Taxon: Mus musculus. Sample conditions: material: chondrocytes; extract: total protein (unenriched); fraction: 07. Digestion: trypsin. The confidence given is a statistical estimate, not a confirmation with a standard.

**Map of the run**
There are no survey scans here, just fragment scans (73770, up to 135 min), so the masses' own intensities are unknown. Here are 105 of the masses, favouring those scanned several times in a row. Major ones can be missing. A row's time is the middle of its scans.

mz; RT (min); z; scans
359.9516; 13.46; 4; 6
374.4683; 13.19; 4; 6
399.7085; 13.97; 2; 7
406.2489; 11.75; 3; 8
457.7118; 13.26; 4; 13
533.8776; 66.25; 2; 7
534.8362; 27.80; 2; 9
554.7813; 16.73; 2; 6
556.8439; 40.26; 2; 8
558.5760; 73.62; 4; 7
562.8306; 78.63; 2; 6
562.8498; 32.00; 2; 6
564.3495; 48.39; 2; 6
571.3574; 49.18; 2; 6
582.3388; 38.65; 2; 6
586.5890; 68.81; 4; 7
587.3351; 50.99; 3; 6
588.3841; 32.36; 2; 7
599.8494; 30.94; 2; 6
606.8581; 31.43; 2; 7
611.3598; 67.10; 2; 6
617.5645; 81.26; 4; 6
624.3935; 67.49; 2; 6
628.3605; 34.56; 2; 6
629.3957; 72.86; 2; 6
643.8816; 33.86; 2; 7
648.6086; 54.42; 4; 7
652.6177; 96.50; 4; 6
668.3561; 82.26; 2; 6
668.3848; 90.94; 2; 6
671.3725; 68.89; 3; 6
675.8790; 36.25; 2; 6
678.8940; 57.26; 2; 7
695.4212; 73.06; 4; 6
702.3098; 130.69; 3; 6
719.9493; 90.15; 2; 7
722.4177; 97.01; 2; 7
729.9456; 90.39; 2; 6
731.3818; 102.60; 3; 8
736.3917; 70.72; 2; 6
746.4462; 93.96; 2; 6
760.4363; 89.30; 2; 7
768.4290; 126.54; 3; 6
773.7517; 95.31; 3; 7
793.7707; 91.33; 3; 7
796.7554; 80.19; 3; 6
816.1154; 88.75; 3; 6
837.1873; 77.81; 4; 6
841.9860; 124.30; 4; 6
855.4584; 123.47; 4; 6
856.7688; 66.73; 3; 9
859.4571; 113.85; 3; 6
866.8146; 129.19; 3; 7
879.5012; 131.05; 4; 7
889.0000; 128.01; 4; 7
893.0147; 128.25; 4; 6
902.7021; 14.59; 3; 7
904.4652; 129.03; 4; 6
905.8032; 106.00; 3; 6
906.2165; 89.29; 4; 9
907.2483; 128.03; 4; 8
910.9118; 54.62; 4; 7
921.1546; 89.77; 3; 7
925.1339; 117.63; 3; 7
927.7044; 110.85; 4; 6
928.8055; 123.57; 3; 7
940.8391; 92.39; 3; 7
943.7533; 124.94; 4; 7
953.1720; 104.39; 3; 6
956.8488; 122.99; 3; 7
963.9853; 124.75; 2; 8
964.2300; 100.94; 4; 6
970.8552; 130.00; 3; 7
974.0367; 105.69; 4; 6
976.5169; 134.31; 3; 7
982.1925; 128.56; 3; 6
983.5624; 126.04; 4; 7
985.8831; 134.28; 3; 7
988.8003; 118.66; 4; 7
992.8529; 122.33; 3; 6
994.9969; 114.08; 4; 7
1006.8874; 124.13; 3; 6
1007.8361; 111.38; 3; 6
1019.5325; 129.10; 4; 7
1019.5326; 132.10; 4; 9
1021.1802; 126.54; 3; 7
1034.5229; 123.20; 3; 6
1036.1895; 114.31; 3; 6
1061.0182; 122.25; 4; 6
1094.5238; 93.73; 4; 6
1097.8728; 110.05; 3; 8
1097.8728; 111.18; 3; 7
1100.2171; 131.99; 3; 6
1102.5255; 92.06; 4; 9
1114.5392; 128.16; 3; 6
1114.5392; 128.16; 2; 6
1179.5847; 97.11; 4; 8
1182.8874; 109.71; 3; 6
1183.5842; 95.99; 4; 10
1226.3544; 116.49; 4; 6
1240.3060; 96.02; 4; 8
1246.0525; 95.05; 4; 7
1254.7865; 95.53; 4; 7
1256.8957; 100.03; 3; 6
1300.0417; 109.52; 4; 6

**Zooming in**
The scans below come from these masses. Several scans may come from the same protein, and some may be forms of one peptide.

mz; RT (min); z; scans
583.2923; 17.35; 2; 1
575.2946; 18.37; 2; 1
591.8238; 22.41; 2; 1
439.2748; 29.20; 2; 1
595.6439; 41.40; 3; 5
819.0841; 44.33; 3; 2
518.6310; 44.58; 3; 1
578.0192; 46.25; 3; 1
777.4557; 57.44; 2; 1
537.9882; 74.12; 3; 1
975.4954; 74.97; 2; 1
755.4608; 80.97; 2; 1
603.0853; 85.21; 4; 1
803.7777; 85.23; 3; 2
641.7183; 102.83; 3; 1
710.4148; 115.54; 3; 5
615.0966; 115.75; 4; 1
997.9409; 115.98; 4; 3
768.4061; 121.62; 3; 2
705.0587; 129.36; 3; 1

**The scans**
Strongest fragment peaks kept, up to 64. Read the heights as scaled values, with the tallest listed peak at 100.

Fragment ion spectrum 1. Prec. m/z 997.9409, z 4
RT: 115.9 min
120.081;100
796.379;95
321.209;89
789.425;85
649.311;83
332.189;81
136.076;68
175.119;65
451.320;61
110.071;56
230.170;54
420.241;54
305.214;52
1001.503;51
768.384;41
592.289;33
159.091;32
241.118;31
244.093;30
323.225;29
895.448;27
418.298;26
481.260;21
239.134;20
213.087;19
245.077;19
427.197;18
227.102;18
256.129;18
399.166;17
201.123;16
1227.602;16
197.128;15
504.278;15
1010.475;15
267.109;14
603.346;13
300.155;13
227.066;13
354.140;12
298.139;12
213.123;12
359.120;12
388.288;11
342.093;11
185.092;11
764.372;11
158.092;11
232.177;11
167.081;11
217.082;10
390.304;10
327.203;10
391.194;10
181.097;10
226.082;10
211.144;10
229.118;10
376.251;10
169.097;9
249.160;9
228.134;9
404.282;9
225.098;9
Interpreted peaks:
imm. H: 110.07
imm. F: 120.08
imm. Y: 136.08
y1-NH3: 158.09
imm. W: 159.09
y1: 175.12
int PD-CO: 185.09
int LS: 201.12
int PD: 213.09
int SE: 217.08
int SH: 225.10
int DE-H2O: 227.07
int PE: 227.10
int DQ: 244.09
int DE: 245.08
int HE: 267.11
int IAD: 300.16
whole tag: 305.21
int SHE: 354.14
int DQD: 359.12
y3: 391.19
int PDW: 399.17
b1: 420.24
y4: 504.28
b3: 592.29
y5: 603.35
b4: 649.31
a5: 768.38
y6: 789.43
b5: 796.38
b6: 895.45
y8: 1001.50
b7: 1010.48
y10: 1227.60
Best candidate: [+304.2071]-N[+0.9840]GDGFVDQDEYIADMFSHEDNGPEPDWVLSER
Estimated confidence: 90%
Runners-up: none
Source protein: Reticulocalbin-1 (Rcn1, Q05186)

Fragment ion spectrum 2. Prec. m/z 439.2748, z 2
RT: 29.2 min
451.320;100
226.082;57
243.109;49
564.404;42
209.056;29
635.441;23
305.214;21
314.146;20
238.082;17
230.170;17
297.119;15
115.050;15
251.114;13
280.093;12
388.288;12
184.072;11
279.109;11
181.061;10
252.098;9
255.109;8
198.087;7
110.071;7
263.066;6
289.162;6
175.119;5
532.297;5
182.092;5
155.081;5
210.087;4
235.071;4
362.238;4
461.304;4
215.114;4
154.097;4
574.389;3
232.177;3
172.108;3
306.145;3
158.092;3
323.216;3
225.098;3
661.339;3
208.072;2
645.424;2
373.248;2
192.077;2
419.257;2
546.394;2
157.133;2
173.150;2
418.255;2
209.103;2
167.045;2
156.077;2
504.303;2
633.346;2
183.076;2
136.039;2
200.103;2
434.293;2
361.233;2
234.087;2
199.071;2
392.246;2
Interpreted peaks:
b2: 115.05
int GAA: 200.10
a4: 215.11
b4-H2O: 225.10
b4: 243.11
whole tag: 305.21
b5: 314.15
y1-NH3: 434.29
y1: 451.32
y2-H2O: 546.39
y2: 564.40
y3: 635.44
Best candidate: GGGAALK[+304.2071]
Estimated confidence: 85%
Runners-up: none
Source protein: Histone-lysine N-methyltransferase, H3 lysine-36 specific (Nsd1, O88491)

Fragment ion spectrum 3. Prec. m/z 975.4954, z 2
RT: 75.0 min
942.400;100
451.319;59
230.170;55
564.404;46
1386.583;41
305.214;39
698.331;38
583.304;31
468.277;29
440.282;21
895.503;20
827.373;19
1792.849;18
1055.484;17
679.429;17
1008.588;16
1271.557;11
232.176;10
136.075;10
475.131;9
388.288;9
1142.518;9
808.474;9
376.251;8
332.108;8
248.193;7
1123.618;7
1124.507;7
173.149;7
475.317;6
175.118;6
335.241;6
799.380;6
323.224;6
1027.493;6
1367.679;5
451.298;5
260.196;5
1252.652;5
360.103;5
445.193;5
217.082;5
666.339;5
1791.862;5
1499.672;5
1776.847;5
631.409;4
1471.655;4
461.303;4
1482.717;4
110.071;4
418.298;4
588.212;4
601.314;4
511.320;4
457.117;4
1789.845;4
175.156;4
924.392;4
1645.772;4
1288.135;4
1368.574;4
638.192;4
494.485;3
Interpreted peaks:
imm. Y: 136.08
int SE: 217.08
whole tag: 305.21
int SED: 332.11
int DDE: 360.10
a1: 440.28
int EDIS: 445.19
y1: 451.32
b1: 468.28
int DDED: 475.13
y2: 564.40
b2: 583.30
y3: 679.43
b3: 698.33
a4: 799.38
y4: 808.47
b4: 827.37
y5: 895.50
b5-H2O: 924.39
b5: 942.40
y6: 1008.59
a6: 1027.49
b6: 1055.48
y7: 1123.62
b7-H2O: 1124.51
b7: 1142.52
y8: 1252.65
b8: 1271.56
y9: 1367.68
b9-H2O: 1368.57
b9: 1386.58
y10: 1482.72
b10: 1499.67
Best candidate: [+304.2071]-YDDEDISEDIK[+304.2071]
Estimated confidence: 99%
Runners-up: none
Source protein: V-type proton ATPase subunit H (Atp6v1h, Q8BVE3)

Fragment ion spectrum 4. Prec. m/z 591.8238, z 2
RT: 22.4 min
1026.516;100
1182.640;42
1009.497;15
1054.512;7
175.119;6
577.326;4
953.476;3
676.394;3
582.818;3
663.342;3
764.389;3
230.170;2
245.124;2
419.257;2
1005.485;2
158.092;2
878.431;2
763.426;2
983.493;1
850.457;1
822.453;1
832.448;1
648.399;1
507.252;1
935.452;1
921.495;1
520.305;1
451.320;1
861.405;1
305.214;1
Interpreted peaks:
y1-NH3: 158.09
y1: 175.12
y2-NH3: 245.12
whole tag: 305.21
b1: 419.26
y5: 507.25
b2: 520.31
b3: 577.33
parent-H2O 2+: 582.82
a4: 648.40
y7: 663.34
b4: 676.39
b5: 763.43
y8: 764.39
b6-H2O: 832.45
b6: 850.46
b7: 921.50
parent: 1182.64
Best candidate: [+304.2071]-NTGVSSASR
Estimated confidence: 99%
Runners-up: none
Source protein: Regulation of nuclear pre-mRNA domain-containing protein 2 (Rprd2, Q6NXI6)

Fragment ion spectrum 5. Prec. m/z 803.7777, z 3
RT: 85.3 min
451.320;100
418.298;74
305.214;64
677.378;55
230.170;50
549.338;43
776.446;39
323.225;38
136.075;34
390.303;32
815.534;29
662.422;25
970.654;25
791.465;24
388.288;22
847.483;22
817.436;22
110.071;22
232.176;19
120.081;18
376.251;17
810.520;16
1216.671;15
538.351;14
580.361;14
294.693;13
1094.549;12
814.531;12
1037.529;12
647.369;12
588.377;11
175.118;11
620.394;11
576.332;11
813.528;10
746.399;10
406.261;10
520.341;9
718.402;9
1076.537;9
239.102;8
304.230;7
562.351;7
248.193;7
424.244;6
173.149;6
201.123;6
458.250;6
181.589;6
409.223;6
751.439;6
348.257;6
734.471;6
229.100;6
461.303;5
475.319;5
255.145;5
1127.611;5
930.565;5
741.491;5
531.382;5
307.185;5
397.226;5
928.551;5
Interpreted peaks:
whole tag: 305.21
a1: 390.30
b1: 418.30
y1: 451.32
y2-H2O: 520.34
y2: 538.35
b2: 549.34
b3: 662.42
int EN[+0.9840]K[+304.2071]: 677.38
b4: 791.47
y3: 970.65
b6: 1037.53
b7-H2O: 1076.54
b7: 1094.55
Best candidate: [+304.2071]-LMIEMDGTEN[+0.9840]K[+304.2071]SK[+304.2071]
Estimated confidence: 95%
Runners-up: none
Source protein: Alpha-enolase (Eno1, P17182)

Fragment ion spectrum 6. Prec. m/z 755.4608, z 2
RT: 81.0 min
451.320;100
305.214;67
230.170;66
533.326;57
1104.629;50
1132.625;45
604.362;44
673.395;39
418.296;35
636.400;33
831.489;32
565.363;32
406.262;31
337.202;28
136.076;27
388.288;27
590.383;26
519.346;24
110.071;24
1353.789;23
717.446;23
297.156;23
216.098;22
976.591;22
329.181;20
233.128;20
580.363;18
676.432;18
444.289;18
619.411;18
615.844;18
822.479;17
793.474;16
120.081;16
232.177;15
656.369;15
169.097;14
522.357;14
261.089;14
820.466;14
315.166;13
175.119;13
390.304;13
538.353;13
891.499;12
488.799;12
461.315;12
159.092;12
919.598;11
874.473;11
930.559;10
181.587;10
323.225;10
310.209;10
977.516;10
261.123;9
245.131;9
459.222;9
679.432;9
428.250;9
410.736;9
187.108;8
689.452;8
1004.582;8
Interpreted peaks:
whole tag: 305.21
a1: 390.30
b1: 418.30
y1: 451.32
b2: 533.33
y2: 580.36
b3: 604.36
y3: 679.43
a4: 689.45
b4: 717.45
y4: 793.47
b5: 831.49
b6: 930.56
Best candidate: [+304.2071]-LDAINVEK[+304.2071]
Estimated confidence: 99%
Runners-up: none
Source protein: Geranylgeranyl transferase type-2 subunit beta (Rabggtb, P53612)

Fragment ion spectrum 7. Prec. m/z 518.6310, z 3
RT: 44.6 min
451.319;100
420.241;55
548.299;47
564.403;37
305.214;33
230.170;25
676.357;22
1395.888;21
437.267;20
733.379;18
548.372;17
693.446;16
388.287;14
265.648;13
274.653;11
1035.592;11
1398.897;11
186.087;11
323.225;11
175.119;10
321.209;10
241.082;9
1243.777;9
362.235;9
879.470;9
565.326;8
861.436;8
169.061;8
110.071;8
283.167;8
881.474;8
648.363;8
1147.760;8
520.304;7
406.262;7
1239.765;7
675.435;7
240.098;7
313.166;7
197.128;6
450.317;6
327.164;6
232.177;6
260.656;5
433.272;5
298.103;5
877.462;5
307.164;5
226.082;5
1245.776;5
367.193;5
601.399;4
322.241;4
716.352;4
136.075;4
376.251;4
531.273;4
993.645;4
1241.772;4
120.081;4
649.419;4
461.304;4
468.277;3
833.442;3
Interpreted peaks:
int QG: 186.09
whole tag: 305.21
b1: 420.24
y1: 451.32
a2: 520.30
b2-NH3: 531.27
b2: 548.30
y2: 564.40
a3: 648.36
y3-H2O: 675.44
b3: 676.36
y3: 693.45
b4-NH3: 716.35
b4: 733.38
a5: 833.44
b5: 861.44
Best candidate: [+304.2071]-DQQGQELK[+304.2071]
Estimated confidence: 99%
Runners-up: none
Source protein: Oxidation resistance protein 1 (Oxr1, Q4KMM3)

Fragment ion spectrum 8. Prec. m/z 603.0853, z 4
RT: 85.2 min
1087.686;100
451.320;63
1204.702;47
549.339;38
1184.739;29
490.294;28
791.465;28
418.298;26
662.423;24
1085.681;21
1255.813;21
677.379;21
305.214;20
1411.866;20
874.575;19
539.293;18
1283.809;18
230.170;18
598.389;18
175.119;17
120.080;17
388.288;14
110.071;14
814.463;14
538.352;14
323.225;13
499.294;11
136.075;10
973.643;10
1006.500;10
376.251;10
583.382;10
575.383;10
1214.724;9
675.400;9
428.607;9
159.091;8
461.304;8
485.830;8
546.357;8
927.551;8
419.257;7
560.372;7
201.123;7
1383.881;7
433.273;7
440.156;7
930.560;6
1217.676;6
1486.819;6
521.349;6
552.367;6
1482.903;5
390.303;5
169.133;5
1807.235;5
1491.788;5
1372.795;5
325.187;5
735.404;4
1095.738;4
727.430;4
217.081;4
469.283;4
The same neutral mass as scan 5, at another charge and at about the same time. Recurring here: scan 5's b1, b2, b3, b4, y1 and y2.
Interpreted peaks:
whole tag: 305.21
a1: 390.30
b1: 418.30
y1: 451.32
y3 2+: 485.83
a2: 521.35
y2: 538.35
b2: 549.34
b3: 662.42
int EN[+0.9840]K[+304.2071]: 677.38
y8-H2O 2+: 735.40
b4: 791.47
y4: 1085.68
y5: 1214.72
y7: 1372.80
Best candidate: [+304.2071]-LMIEMDGTEN[+0.9840]K[+304.2071]SK[+304.2071]
Estimated confidence: 99%
Runners-up: none
Source protein: Alpha-enolase (Eno1, P17182)

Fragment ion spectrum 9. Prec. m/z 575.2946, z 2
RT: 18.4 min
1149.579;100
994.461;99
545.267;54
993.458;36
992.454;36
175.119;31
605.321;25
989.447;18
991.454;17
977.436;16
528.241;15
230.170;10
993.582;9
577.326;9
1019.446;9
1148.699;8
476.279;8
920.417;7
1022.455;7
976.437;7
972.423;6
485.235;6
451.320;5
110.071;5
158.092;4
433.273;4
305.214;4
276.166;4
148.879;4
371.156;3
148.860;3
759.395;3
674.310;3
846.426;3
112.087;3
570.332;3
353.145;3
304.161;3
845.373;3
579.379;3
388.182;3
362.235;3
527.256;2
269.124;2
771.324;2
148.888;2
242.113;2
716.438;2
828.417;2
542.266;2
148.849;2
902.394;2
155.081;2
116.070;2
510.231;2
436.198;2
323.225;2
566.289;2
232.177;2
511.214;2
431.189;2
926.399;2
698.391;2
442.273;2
Interpreted peaks:
imm. R-NH3: 112.09
y1-NH3: 158.09
y1: 175.12
int PGS: 242.11
y2: 304.16
whole tag: 305.21
b1: 362.24
int EPGS: 371.16
y4-NH3: 431.19
b2: 476.28
y5-H2O: 527.26
y5-NH3: 528.24
y5: 545.27
parent-H2O 2+: 566.29
a3: 577.33
b3: 605.32
y6: 674.31
b5: 759.40
y7-NH3: 771.32
b6-H2O: 828.42
b6: 846.43
parent: 1149.58
Best candidate: [+304.2071]-GNEPGSER
Estimated confidence: 99%
Runners-up: none
Source protein: Regulation of nuclear pre-mRNA domain-containing protein 2 (Rprd2, Q6NXI6)

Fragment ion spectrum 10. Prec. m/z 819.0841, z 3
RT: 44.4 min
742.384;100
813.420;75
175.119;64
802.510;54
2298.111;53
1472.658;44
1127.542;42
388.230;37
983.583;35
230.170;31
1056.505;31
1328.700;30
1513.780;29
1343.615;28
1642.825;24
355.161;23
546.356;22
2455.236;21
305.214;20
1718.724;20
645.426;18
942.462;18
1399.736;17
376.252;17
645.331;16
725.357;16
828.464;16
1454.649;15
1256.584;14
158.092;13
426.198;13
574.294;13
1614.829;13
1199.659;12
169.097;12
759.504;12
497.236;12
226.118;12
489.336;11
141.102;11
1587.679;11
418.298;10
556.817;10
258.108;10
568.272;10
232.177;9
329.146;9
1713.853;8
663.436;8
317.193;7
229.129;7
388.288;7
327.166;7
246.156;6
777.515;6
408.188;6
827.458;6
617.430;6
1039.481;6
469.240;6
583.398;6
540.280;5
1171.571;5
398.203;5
Interpreted peaks:
int AP-CO: 141.10
y1-NH3: 158.09
int AP: 169.10
y1: 175.12
int PAG: 226.12
y2-NH3: 229.13
y2: 246.16
int AGE: 258.11
whole tag: 305.21
y3: 317.19
int AGEA: 329.15
int PAGE: 355.16
y4: 388.23
int PAGEA: 426.20
int PAGEAA: 497.24
b4 2+: 556.82
y6: 574.29
y7: 645.33
y8-NH3: 725.36
y8: 742.38
y9: 813.42
y10: 942.46
b3: 983.58
y11-NH3: 1039.48
y11: 1056.51
y12: 1127.54
b5: 1199.66
y13: 1256.58
b6: 1328.70
y14: 1343.62
b7: 1399.74
y15-H2O: 1454.65
y15: 1472.66
b8: 1513.78
y16: 1587.68
a9: 1614.83
b9: 1642.83
b10: 1713.85
y17: 1718.72
parent: 2455.24
Best candidate: [+304.2071]-K[+304.2071]MDESEANEAPAGEAAAR
Estimated confidence: 99%
Runners-up: none
Source protein: Oxidation resistance protein 1 (Oxr1, Q4KMM3)

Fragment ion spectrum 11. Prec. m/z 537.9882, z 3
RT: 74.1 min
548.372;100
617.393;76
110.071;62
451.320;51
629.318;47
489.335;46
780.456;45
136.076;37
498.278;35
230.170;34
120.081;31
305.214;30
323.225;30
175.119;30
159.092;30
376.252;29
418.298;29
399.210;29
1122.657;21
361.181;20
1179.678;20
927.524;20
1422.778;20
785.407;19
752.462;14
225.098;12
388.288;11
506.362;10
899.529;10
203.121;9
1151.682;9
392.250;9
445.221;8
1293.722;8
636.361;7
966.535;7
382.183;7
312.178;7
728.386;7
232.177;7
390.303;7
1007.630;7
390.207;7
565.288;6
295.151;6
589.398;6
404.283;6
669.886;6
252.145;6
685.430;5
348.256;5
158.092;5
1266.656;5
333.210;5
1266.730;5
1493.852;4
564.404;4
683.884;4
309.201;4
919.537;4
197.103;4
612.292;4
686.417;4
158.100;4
Interpreted peaks:
imm. H: 110.07
imm. F: 120.08
imm. Y: 136.08
whole tag: 305.21
a1: 348.26
b1: 376.25
y1: 451.32
b2: 489.34
y2: 548.37
a3: 589.40
b3: 617.39
y3: 685.43
a4: 752.46
b4: 780.46
a5: 899.53
b5: 927.52
Best candidate: [+304.2071]-ALQYFHPK[+304.2071]
Estimated confidence: 99%
Runners-up: none
Source protein: Interferon-stimulated 20 kDa exonuclease-like 2 (Isg20l2, Q3U1G5)

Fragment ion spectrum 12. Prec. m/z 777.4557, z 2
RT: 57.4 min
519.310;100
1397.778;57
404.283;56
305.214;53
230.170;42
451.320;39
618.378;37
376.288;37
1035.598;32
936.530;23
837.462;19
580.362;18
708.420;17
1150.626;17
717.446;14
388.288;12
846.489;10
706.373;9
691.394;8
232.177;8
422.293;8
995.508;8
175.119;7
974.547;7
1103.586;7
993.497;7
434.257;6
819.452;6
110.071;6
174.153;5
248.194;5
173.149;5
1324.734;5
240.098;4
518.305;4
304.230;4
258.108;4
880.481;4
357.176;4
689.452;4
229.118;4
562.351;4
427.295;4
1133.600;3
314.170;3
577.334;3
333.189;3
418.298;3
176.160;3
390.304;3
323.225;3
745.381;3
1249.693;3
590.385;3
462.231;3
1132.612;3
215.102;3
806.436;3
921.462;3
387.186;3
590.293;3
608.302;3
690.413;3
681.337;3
Interpreted peaks:
int N[+0.9840]V: 215.10
int VE: 229.12
int EQ-H2O: 240.10
int EQ: 258.11
whole tag: 305.21
int N[+0.9840]VV: 314.17
int VEQ: 357.18
a1: 376.29
b1: 404.28
y1: 451.32
y6 2+: 518.31
b2: 519.31
y2-H2O: 562.35
y2: 580.36
a3: 590.39
b3: 618.38
a4: 689.45
y3-H2O: 690.41
y3-NH3: 691.39
y3: 708.42
b4: 717.45
y4-H2O: 819.45
y4: 837.46
b5: 846.49
y5: 936.53
b6: 974.55
y6: 1035.60
b7: 1103.59
y7-H2O: 1132.61
y7-NH3: 1133.60
y7: 1150.63
Best candidate: [+304.2071]-VN[+0.9840]VVEQEK[+304.2071]
Estimated confidence: 99%
Runners-up: none
Source protein: Alpha-enolase (Eno1, P17182)

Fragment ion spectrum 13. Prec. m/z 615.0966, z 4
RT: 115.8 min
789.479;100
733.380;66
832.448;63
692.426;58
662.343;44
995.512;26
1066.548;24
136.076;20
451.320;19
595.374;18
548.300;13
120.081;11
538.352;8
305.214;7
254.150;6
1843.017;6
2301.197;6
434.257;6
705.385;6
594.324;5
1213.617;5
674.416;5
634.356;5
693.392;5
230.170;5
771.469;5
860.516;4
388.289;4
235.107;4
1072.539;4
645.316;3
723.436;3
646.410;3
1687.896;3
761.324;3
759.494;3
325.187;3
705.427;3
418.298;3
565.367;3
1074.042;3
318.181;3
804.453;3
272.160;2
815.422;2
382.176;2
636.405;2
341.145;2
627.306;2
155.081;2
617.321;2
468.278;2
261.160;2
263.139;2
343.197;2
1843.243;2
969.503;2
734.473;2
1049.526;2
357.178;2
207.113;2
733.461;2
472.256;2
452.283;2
Interpreted peaks:
imm. F: 120.08
imm. Y: 136.08
int PG: 155.08
int YA-CO: 207.11
int YA: 235.11
int GLT-H2O: 254.15
int FL: 261.16
int VY: 263.14
int GLT: 272.16
whole tag: 305.21
int FLG: 318.18
int GLTA: 343.20
int YAF: 382.18
b1: 434.26
y1: 451.32
y2: 538.35
b2: 548.30
y3: 595.37
b3-NH3: 645.32
b3: 662.34
y4-H2O: 674.42
y4: 692.43
a4: 705.39
b4: 733.38
y5-H2O: 771.47
y5: 789.48
y13-H2O 2+: 804.45
b5-NH3: 815.42
b5: 832.45
y6: 860.52
b6: 995.51
b7-NH3: 1049.53
b7: 1066.55
b8: 1213.62
Best candidate: [+304.2071]-ENNAVYAFLGLTAPPGSK[+304.2071]
Estimated confidence: 99%
Runners-up: none
Source protein: Adapter Sh3bgrl (Sh3bgrl, Q9JJU8)

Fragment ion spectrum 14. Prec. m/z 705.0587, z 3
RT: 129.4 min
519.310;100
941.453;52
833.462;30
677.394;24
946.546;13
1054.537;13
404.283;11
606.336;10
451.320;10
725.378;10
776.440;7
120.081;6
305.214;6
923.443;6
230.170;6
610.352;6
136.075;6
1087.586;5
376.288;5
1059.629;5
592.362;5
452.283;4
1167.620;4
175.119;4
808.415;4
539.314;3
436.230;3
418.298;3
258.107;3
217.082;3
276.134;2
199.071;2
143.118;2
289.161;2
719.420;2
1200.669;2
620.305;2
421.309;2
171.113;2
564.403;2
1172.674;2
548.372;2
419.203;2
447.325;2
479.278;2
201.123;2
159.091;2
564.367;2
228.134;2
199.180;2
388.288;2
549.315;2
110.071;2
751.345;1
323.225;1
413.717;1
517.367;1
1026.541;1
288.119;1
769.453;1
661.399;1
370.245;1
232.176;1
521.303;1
Interpreted peaks:
imm. F: 120.08
int LG-CO: 143.12
int LG: 171.11
y1: 175.12
int DT-H2O: 199.07
int DT: 217.08
int LGG: 228.13
int ADT: 288.12
y3: 289.16
whole tag: 305.21
y4-NH3: 419.20
y4: 436.23
b1: 452.28
b2-H2O: 521.30
b2: 539.31
y5: 549.32
y6: 606.34
b3: 610.35
y7: 719.42
b4: 725.38
y8: 776.44
b5-H2O: 808.42
y9: 833.46
b6-H2O: 923.44
b6: 941.45
y10: 946.55
a7: 1026.54
b7: 1054.54
y11: 1059.63
b8: 1167.62
Best candidate: [+304.2071]-FSADTDILLGGLGLFGGR
Estimated confidence: 99%
Runners-up: none
Source protein: E3 ubiquitin-protein ligase MYCBP2 (Mycbp2, Q7TPH6)

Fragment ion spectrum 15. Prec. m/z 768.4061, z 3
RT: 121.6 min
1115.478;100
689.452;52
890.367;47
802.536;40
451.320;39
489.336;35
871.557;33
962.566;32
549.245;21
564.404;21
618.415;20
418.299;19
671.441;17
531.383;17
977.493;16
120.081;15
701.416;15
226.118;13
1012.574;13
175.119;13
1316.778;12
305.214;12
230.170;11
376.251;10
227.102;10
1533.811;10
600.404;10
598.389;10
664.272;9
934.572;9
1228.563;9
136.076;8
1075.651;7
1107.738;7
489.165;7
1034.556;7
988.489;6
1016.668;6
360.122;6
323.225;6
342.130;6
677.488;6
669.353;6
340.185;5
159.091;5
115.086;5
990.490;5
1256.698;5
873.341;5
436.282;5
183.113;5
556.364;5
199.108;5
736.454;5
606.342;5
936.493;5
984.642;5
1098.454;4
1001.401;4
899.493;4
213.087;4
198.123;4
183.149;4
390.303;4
Interpreted peaks:
y1: 175.12
int PQ-CO: 198.12
int PE-CO: 199.11
int PQ: 226.12
int PE: 227.10
whole tag: 305.21
int PED: 342.13
a1: 390.30
b1: 418.30
b2: 531.38
y4: 549.25
b3-H2O: 600.40
b3: 618.42
y5: 664.27
b4-H2O: 671.44
b4: 689.45
b5: 802.54
y7-NH3: 873.34
y7: 890.37
a6: 934.57
b6: 962.57
y8-NH3: 1001.40
b7: 1075.65
y9-NH3: 1098.45
y9: 1115.48
y10: 1228.56
Best candidate: [+304.2071]-LLSALC[+57.0215]ILPQPEDMNER
Estimated confidence: 99%
Runners-up: none
Source protein: Protein diaphanous homolog 1 (Diaph1, O08808)
Another precursor seems to contribute: [+304.2071]-IHESAGLPFFEIFVDAPLNIC[+57.0215]ESR [z=4] - b6 899.49, y8 988.49, b7 1012.57, b9 1256.70

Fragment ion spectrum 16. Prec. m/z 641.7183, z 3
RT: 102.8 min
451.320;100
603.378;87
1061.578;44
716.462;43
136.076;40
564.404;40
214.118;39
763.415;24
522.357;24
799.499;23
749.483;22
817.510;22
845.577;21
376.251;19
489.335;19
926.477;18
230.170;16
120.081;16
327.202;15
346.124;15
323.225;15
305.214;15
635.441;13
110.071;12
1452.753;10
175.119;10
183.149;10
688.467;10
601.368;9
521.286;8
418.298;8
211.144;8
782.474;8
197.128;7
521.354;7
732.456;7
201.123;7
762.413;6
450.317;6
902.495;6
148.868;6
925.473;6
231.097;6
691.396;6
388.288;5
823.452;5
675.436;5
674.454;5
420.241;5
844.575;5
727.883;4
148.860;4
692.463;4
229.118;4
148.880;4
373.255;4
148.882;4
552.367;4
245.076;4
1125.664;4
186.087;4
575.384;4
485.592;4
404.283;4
Interpreted peaks:
int GQ: 186.09
int DL-CO: 201.12
int DL: 229.12
int TE: 231.10
int ED: 245.08
whole tag: 305.21
int TED: 346.12
b1: 376.25
y1: 451.32
b2: 489.34
y2: 564.40
a3: 575.38
b3: 603.38
y3-H2O: 674.45
y3-NH3: 675.44
a4: 688.47
y3: 692.46
b4: 716.46
y4-NH3: 732.46
y4: 749.48
b5-H2O: 799.50
b5: 817.51
b7: 1061.58
Best candidate: [+304.2071]-ALNITEDLGQIK[+304.2071]
Estimated confidence: 99%
Runners-up: none
Source protein: Phospholipid-transporting ATPase VA (Atp10a, O54827)

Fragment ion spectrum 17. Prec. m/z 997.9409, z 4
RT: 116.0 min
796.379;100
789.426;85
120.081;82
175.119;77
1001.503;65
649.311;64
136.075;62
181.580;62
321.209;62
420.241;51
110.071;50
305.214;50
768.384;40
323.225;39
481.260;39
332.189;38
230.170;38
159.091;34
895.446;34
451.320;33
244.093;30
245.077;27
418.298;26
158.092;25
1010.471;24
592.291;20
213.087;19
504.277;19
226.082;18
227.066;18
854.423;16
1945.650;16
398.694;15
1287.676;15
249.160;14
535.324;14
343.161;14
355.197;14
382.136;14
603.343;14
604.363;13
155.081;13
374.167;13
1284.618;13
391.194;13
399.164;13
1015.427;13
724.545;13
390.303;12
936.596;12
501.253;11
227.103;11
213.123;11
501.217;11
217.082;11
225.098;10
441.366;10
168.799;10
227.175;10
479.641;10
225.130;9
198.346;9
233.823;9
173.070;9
Same precursor as scan 1 and at about the same time. Recurring here: that scan's b6, b7, y1, y3, y4, y5, y6 and y8.
Interpreted peaks:
imm. H: 110.07
imm. F: 120.08
imm. Y: 136.08
int GP: 155.08
y1-NH3: 158.09
imm. W: 159.09
y1: 175.12
int PD: 213.09
int SE: 217.08
int SH: 225.10
int DE-H2O: 227.07
int PE: 227.10
int DQ: 244.09
int DE: 245.08
whole tag: 305.21
int VDQ: 343.16
y3-NH3: 374.17
int HED: 382.14
y3: 391.19
int PDW: 399.16
b1: 420.24
y8 2+: 501.25
y4: 504.28
b3: 592.29
y5: 603.34
b4: 649.31
a5: 768.38
y6: 789.43
b5: 796.38
b6: 895.45
y8: 1001.50
b7: 1010.47
y11: 1284.62
Best candidate: [+304.2071]-N[+0.9840]GDGFVDQDEYIADMFSHEDNGPEPDWVLSER
Estimated confidence: 90%
Runners-up: none
Source protein: Reticulocalbin-1 (Rcn1, Q05186)

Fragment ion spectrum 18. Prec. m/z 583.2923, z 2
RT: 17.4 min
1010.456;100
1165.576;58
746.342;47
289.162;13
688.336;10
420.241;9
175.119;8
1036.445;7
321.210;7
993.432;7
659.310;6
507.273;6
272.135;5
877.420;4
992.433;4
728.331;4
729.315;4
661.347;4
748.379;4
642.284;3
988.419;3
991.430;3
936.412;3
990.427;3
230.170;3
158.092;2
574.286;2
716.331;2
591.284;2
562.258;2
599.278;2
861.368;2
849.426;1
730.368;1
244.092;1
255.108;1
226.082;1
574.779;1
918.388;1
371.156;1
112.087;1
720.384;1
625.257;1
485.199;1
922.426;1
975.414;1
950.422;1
Interpreted peaks:
imm. R-NH3: 112.09
y1-NH3: 158.09
y1: 175.12
y2-NH3: 272.14
y2: 289.16
int PGSE: 371.16
b1: 420.24
int PGSEN: 485.20
b2: 507.27
y5: 562.26
parent-H2O 2+: 574.29
parent-NH3 2+: 574.78
y6-NH3: 642.28
y6: 659.31
b4: 661.35
a5: 720.38
y7-H2O: 728.33
y7-NH3: 729.32
b5-H2O: 730.37
y7: 746.34
b5: 748.38
a6: 849.43
b6: 877.42
parent: 1165.58
Best candidate: [+304.2071]-DSPGSENR
Estimated confidence: 99%
Runners-up: none
Source protein: E3 ubiquitin-protein ligase MYCBP2 (Mycbp2, Q7TPH6)

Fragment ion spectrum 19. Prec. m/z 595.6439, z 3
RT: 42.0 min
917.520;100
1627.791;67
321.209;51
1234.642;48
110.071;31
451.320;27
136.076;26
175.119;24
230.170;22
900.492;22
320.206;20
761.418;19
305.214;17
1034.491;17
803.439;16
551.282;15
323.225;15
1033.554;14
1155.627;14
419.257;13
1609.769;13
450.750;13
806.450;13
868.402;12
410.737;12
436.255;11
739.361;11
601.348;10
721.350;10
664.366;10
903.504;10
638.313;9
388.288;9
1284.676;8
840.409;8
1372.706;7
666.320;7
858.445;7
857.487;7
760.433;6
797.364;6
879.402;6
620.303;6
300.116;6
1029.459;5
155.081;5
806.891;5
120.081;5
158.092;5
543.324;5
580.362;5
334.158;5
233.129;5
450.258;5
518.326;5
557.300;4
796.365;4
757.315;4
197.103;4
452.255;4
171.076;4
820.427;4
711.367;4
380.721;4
Interpreted peaks:
y1-NH3: 158.09
y1: 175.12
whole tag: 305.21
y7 2+: 450.75
b3-H2O: 620.30
b3: 638.31
a4: 711.37
b4-H2O: 721.35
b4: 739.36
y6: 803.44
y7: 900.49
Best candidate: [+304.2071]-M[+15.9949]ADTGSPGMQRRR as its M+2 isotope
Estimated confidence: 70%
Runners-up: none
Source protein: Kinesin-like protein KIF1B (Kif1b, Q60575), if the peptide is right

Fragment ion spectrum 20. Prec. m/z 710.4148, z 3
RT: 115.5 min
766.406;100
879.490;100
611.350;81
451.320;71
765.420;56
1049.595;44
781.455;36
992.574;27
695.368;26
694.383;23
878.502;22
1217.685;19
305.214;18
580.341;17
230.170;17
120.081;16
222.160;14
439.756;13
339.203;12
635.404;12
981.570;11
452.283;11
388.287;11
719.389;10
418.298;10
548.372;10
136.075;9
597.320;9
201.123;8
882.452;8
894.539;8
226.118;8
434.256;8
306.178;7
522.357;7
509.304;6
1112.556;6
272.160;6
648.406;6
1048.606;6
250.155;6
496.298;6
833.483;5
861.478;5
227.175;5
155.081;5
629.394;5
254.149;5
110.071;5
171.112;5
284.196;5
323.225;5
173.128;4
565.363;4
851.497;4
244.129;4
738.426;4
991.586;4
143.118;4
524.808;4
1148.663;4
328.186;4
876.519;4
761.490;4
Interpreted peaks:
imm. F: 120.08
int LG-CO: 143.12
int LG: 171.11
int SL-CO: 173.13
int SL: 201.12
int GVS-H2O: 226.12
int IL: 227.18
int GVS: 244.13
int SLA-H2O: 254.15
int SLA: 272.16
int ILG: 284.20
whole tag: 305.21
y2 2+: 306.18
y1: 451.32
b1: 452.28
b2: 509.30
b3: 580.34
y2: 611.35
b4: 695.37
b5: 766.41
y4: 781.46
a6: 851.50
b6-H2O: 861.48
b6: 879.49
y5: 894.54
y6: 981.57
b7: 992.57
b8: 1049.60
b9: 1148.66
b10-H2O: 1217.69
Best candidate: [+304.2071]-FGAN[+0.9840]AILGVSLAVC[+57.0215]K[+304.2071]
Estimated confidence: 80%
Runners-up: none
Source protein: Alpha-enolase (Eno1, P17182) (or a close relative), if the peptide is right

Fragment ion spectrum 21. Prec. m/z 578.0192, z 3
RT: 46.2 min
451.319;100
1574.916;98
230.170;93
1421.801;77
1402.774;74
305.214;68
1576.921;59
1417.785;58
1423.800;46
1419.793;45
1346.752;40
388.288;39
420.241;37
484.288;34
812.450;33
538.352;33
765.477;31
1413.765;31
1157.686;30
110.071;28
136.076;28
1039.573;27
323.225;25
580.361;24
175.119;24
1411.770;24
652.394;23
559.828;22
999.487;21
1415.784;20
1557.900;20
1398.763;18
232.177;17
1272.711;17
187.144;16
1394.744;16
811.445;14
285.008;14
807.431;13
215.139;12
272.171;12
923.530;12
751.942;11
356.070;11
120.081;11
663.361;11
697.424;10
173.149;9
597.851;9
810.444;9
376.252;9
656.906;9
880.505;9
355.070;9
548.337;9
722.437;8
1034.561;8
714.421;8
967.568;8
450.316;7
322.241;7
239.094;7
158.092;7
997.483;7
Interpreted peaks:
whole tag: 305.21
b1: 420.24
y1: 451.32
b3 2+: 484.29
y2: 538.35
b5 2+: 597.85
y3: 652.39
y6 2+: 656.91
y4: 765.48
y5: 880.51
b3: 967.57
Best candidate: [+304.2071]-DK[+304.2071]DLNSK[+304.2071]
Estimated confidence: 99%
Runners-up: none
Source protein: RNA polymerase-associated protein RTF1 homolog (Rtf1, A2AQ19)

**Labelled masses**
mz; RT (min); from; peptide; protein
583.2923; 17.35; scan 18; [+304.2071]-DSPGSENR; Mycbp2
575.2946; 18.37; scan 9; [+304.2071]-GNEPGSER; Rprd2
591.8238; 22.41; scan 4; [+304.2071]-NTGVSSASR; Rprd2
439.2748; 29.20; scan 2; GGGAALK[+304.2071]; Nsd1
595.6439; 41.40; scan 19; [+304.2071]-M[+15.9949]ADTGSPGMQRRR as its M+2 isotope (uncertain); Kif1b, if the peptide is right
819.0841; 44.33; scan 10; [+304.2071]-K[+304.2071]MDESEANEAPAGEAAAR; Oxr1
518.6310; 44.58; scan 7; [+304.2071]-DQQGQELK[+304.2071]; Oxr1
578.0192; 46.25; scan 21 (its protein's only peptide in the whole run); [+304.2071]-DK[+304.2071]DLNSK[+304.2071]; Rtf1 (rests on one peptide)
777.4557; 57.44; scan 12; [+304.2071]-VN[+0.9840]VVEQEK[+304.2071]; Eno1
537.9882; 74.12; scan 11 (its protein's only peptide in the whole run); [+304.2071]-ALQYFHPK[+304.2071]; Isg20l2 (rests on one peptide)
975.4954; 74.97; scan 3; [+304.2071]-YDDEDISEDIK[+304.2071]; Atp6v1h
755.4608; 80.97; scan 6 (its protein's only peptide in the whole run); [+304.2071]-LDAINVEK[+304.2071]; Rabggtb (rests on one peptide)
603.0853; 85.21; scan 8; [+304.2071]-LMIEMDGTEN[+0.9840]K[+304.2071]SK[+304.2071]; Eno1
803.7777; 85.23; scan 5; [+304.2071]-LMIEMDGTEN[+0.9840]K[+304.2071]SK[+304.2071]; Eno1
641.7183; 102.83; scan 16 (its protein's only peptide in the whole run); [+304.2071]-ALNITEDLGQIK[+304.2071]; Atp10a (rests on one peptide)
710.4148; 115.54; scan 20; [+304.2071]-FGAN[+0.9840]AILGVSLAVC[+57.0215]K[+304.2071] (uncertain); Eno1 (or a close relative), if the peptide is right
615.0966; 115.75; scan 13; [+304.2071]-ENNAVYAFLGLTAPPGSK[+304.2071]; Sh3bgrl
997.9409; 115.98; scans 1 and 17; [+304.2071]-N[+0.9840]GDGFVDQDEYIADMFSHEDNGPEPDWVLSER; Rcn1
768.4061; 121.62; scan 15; [+304.2071]-LLSALC[+57.0215]ILPQPEDMNER; Diaph1
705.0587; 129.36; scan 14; [+304.2071]-FSADTDILLGGLGLFGGR; Mycbp2

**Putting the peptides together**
- Scans 4 and 9: 2 peptides of Regulation of nuclear pre-mRNA domain-containing protein 2 (Rprd2, Q6NXI6). These scans cover residues 488-496 and 939-946 of its 1469 residues.
- Scans 5, 8 and 12: 2 peptides of Alpha-enolase (Eno1, P17182). These scans cover residues 82-89 and 93-105 of its 434 residues. Scan 20 may belong here too.
- Scans 7 and 10: 2 peptides of Oxidation resistance protein 1 (Oxr1, Q4KMM3). These scans cover residues 478-485 and 625-642 of its 866 residues.
- Scans 14 and 18: 2 peptides of E3 ubiquitin-protein ligase MYCBP2 (Mycbp2, Q7TPH6). These scans cover residues 1256-1273 and 2982-2989 of its 4749 residues.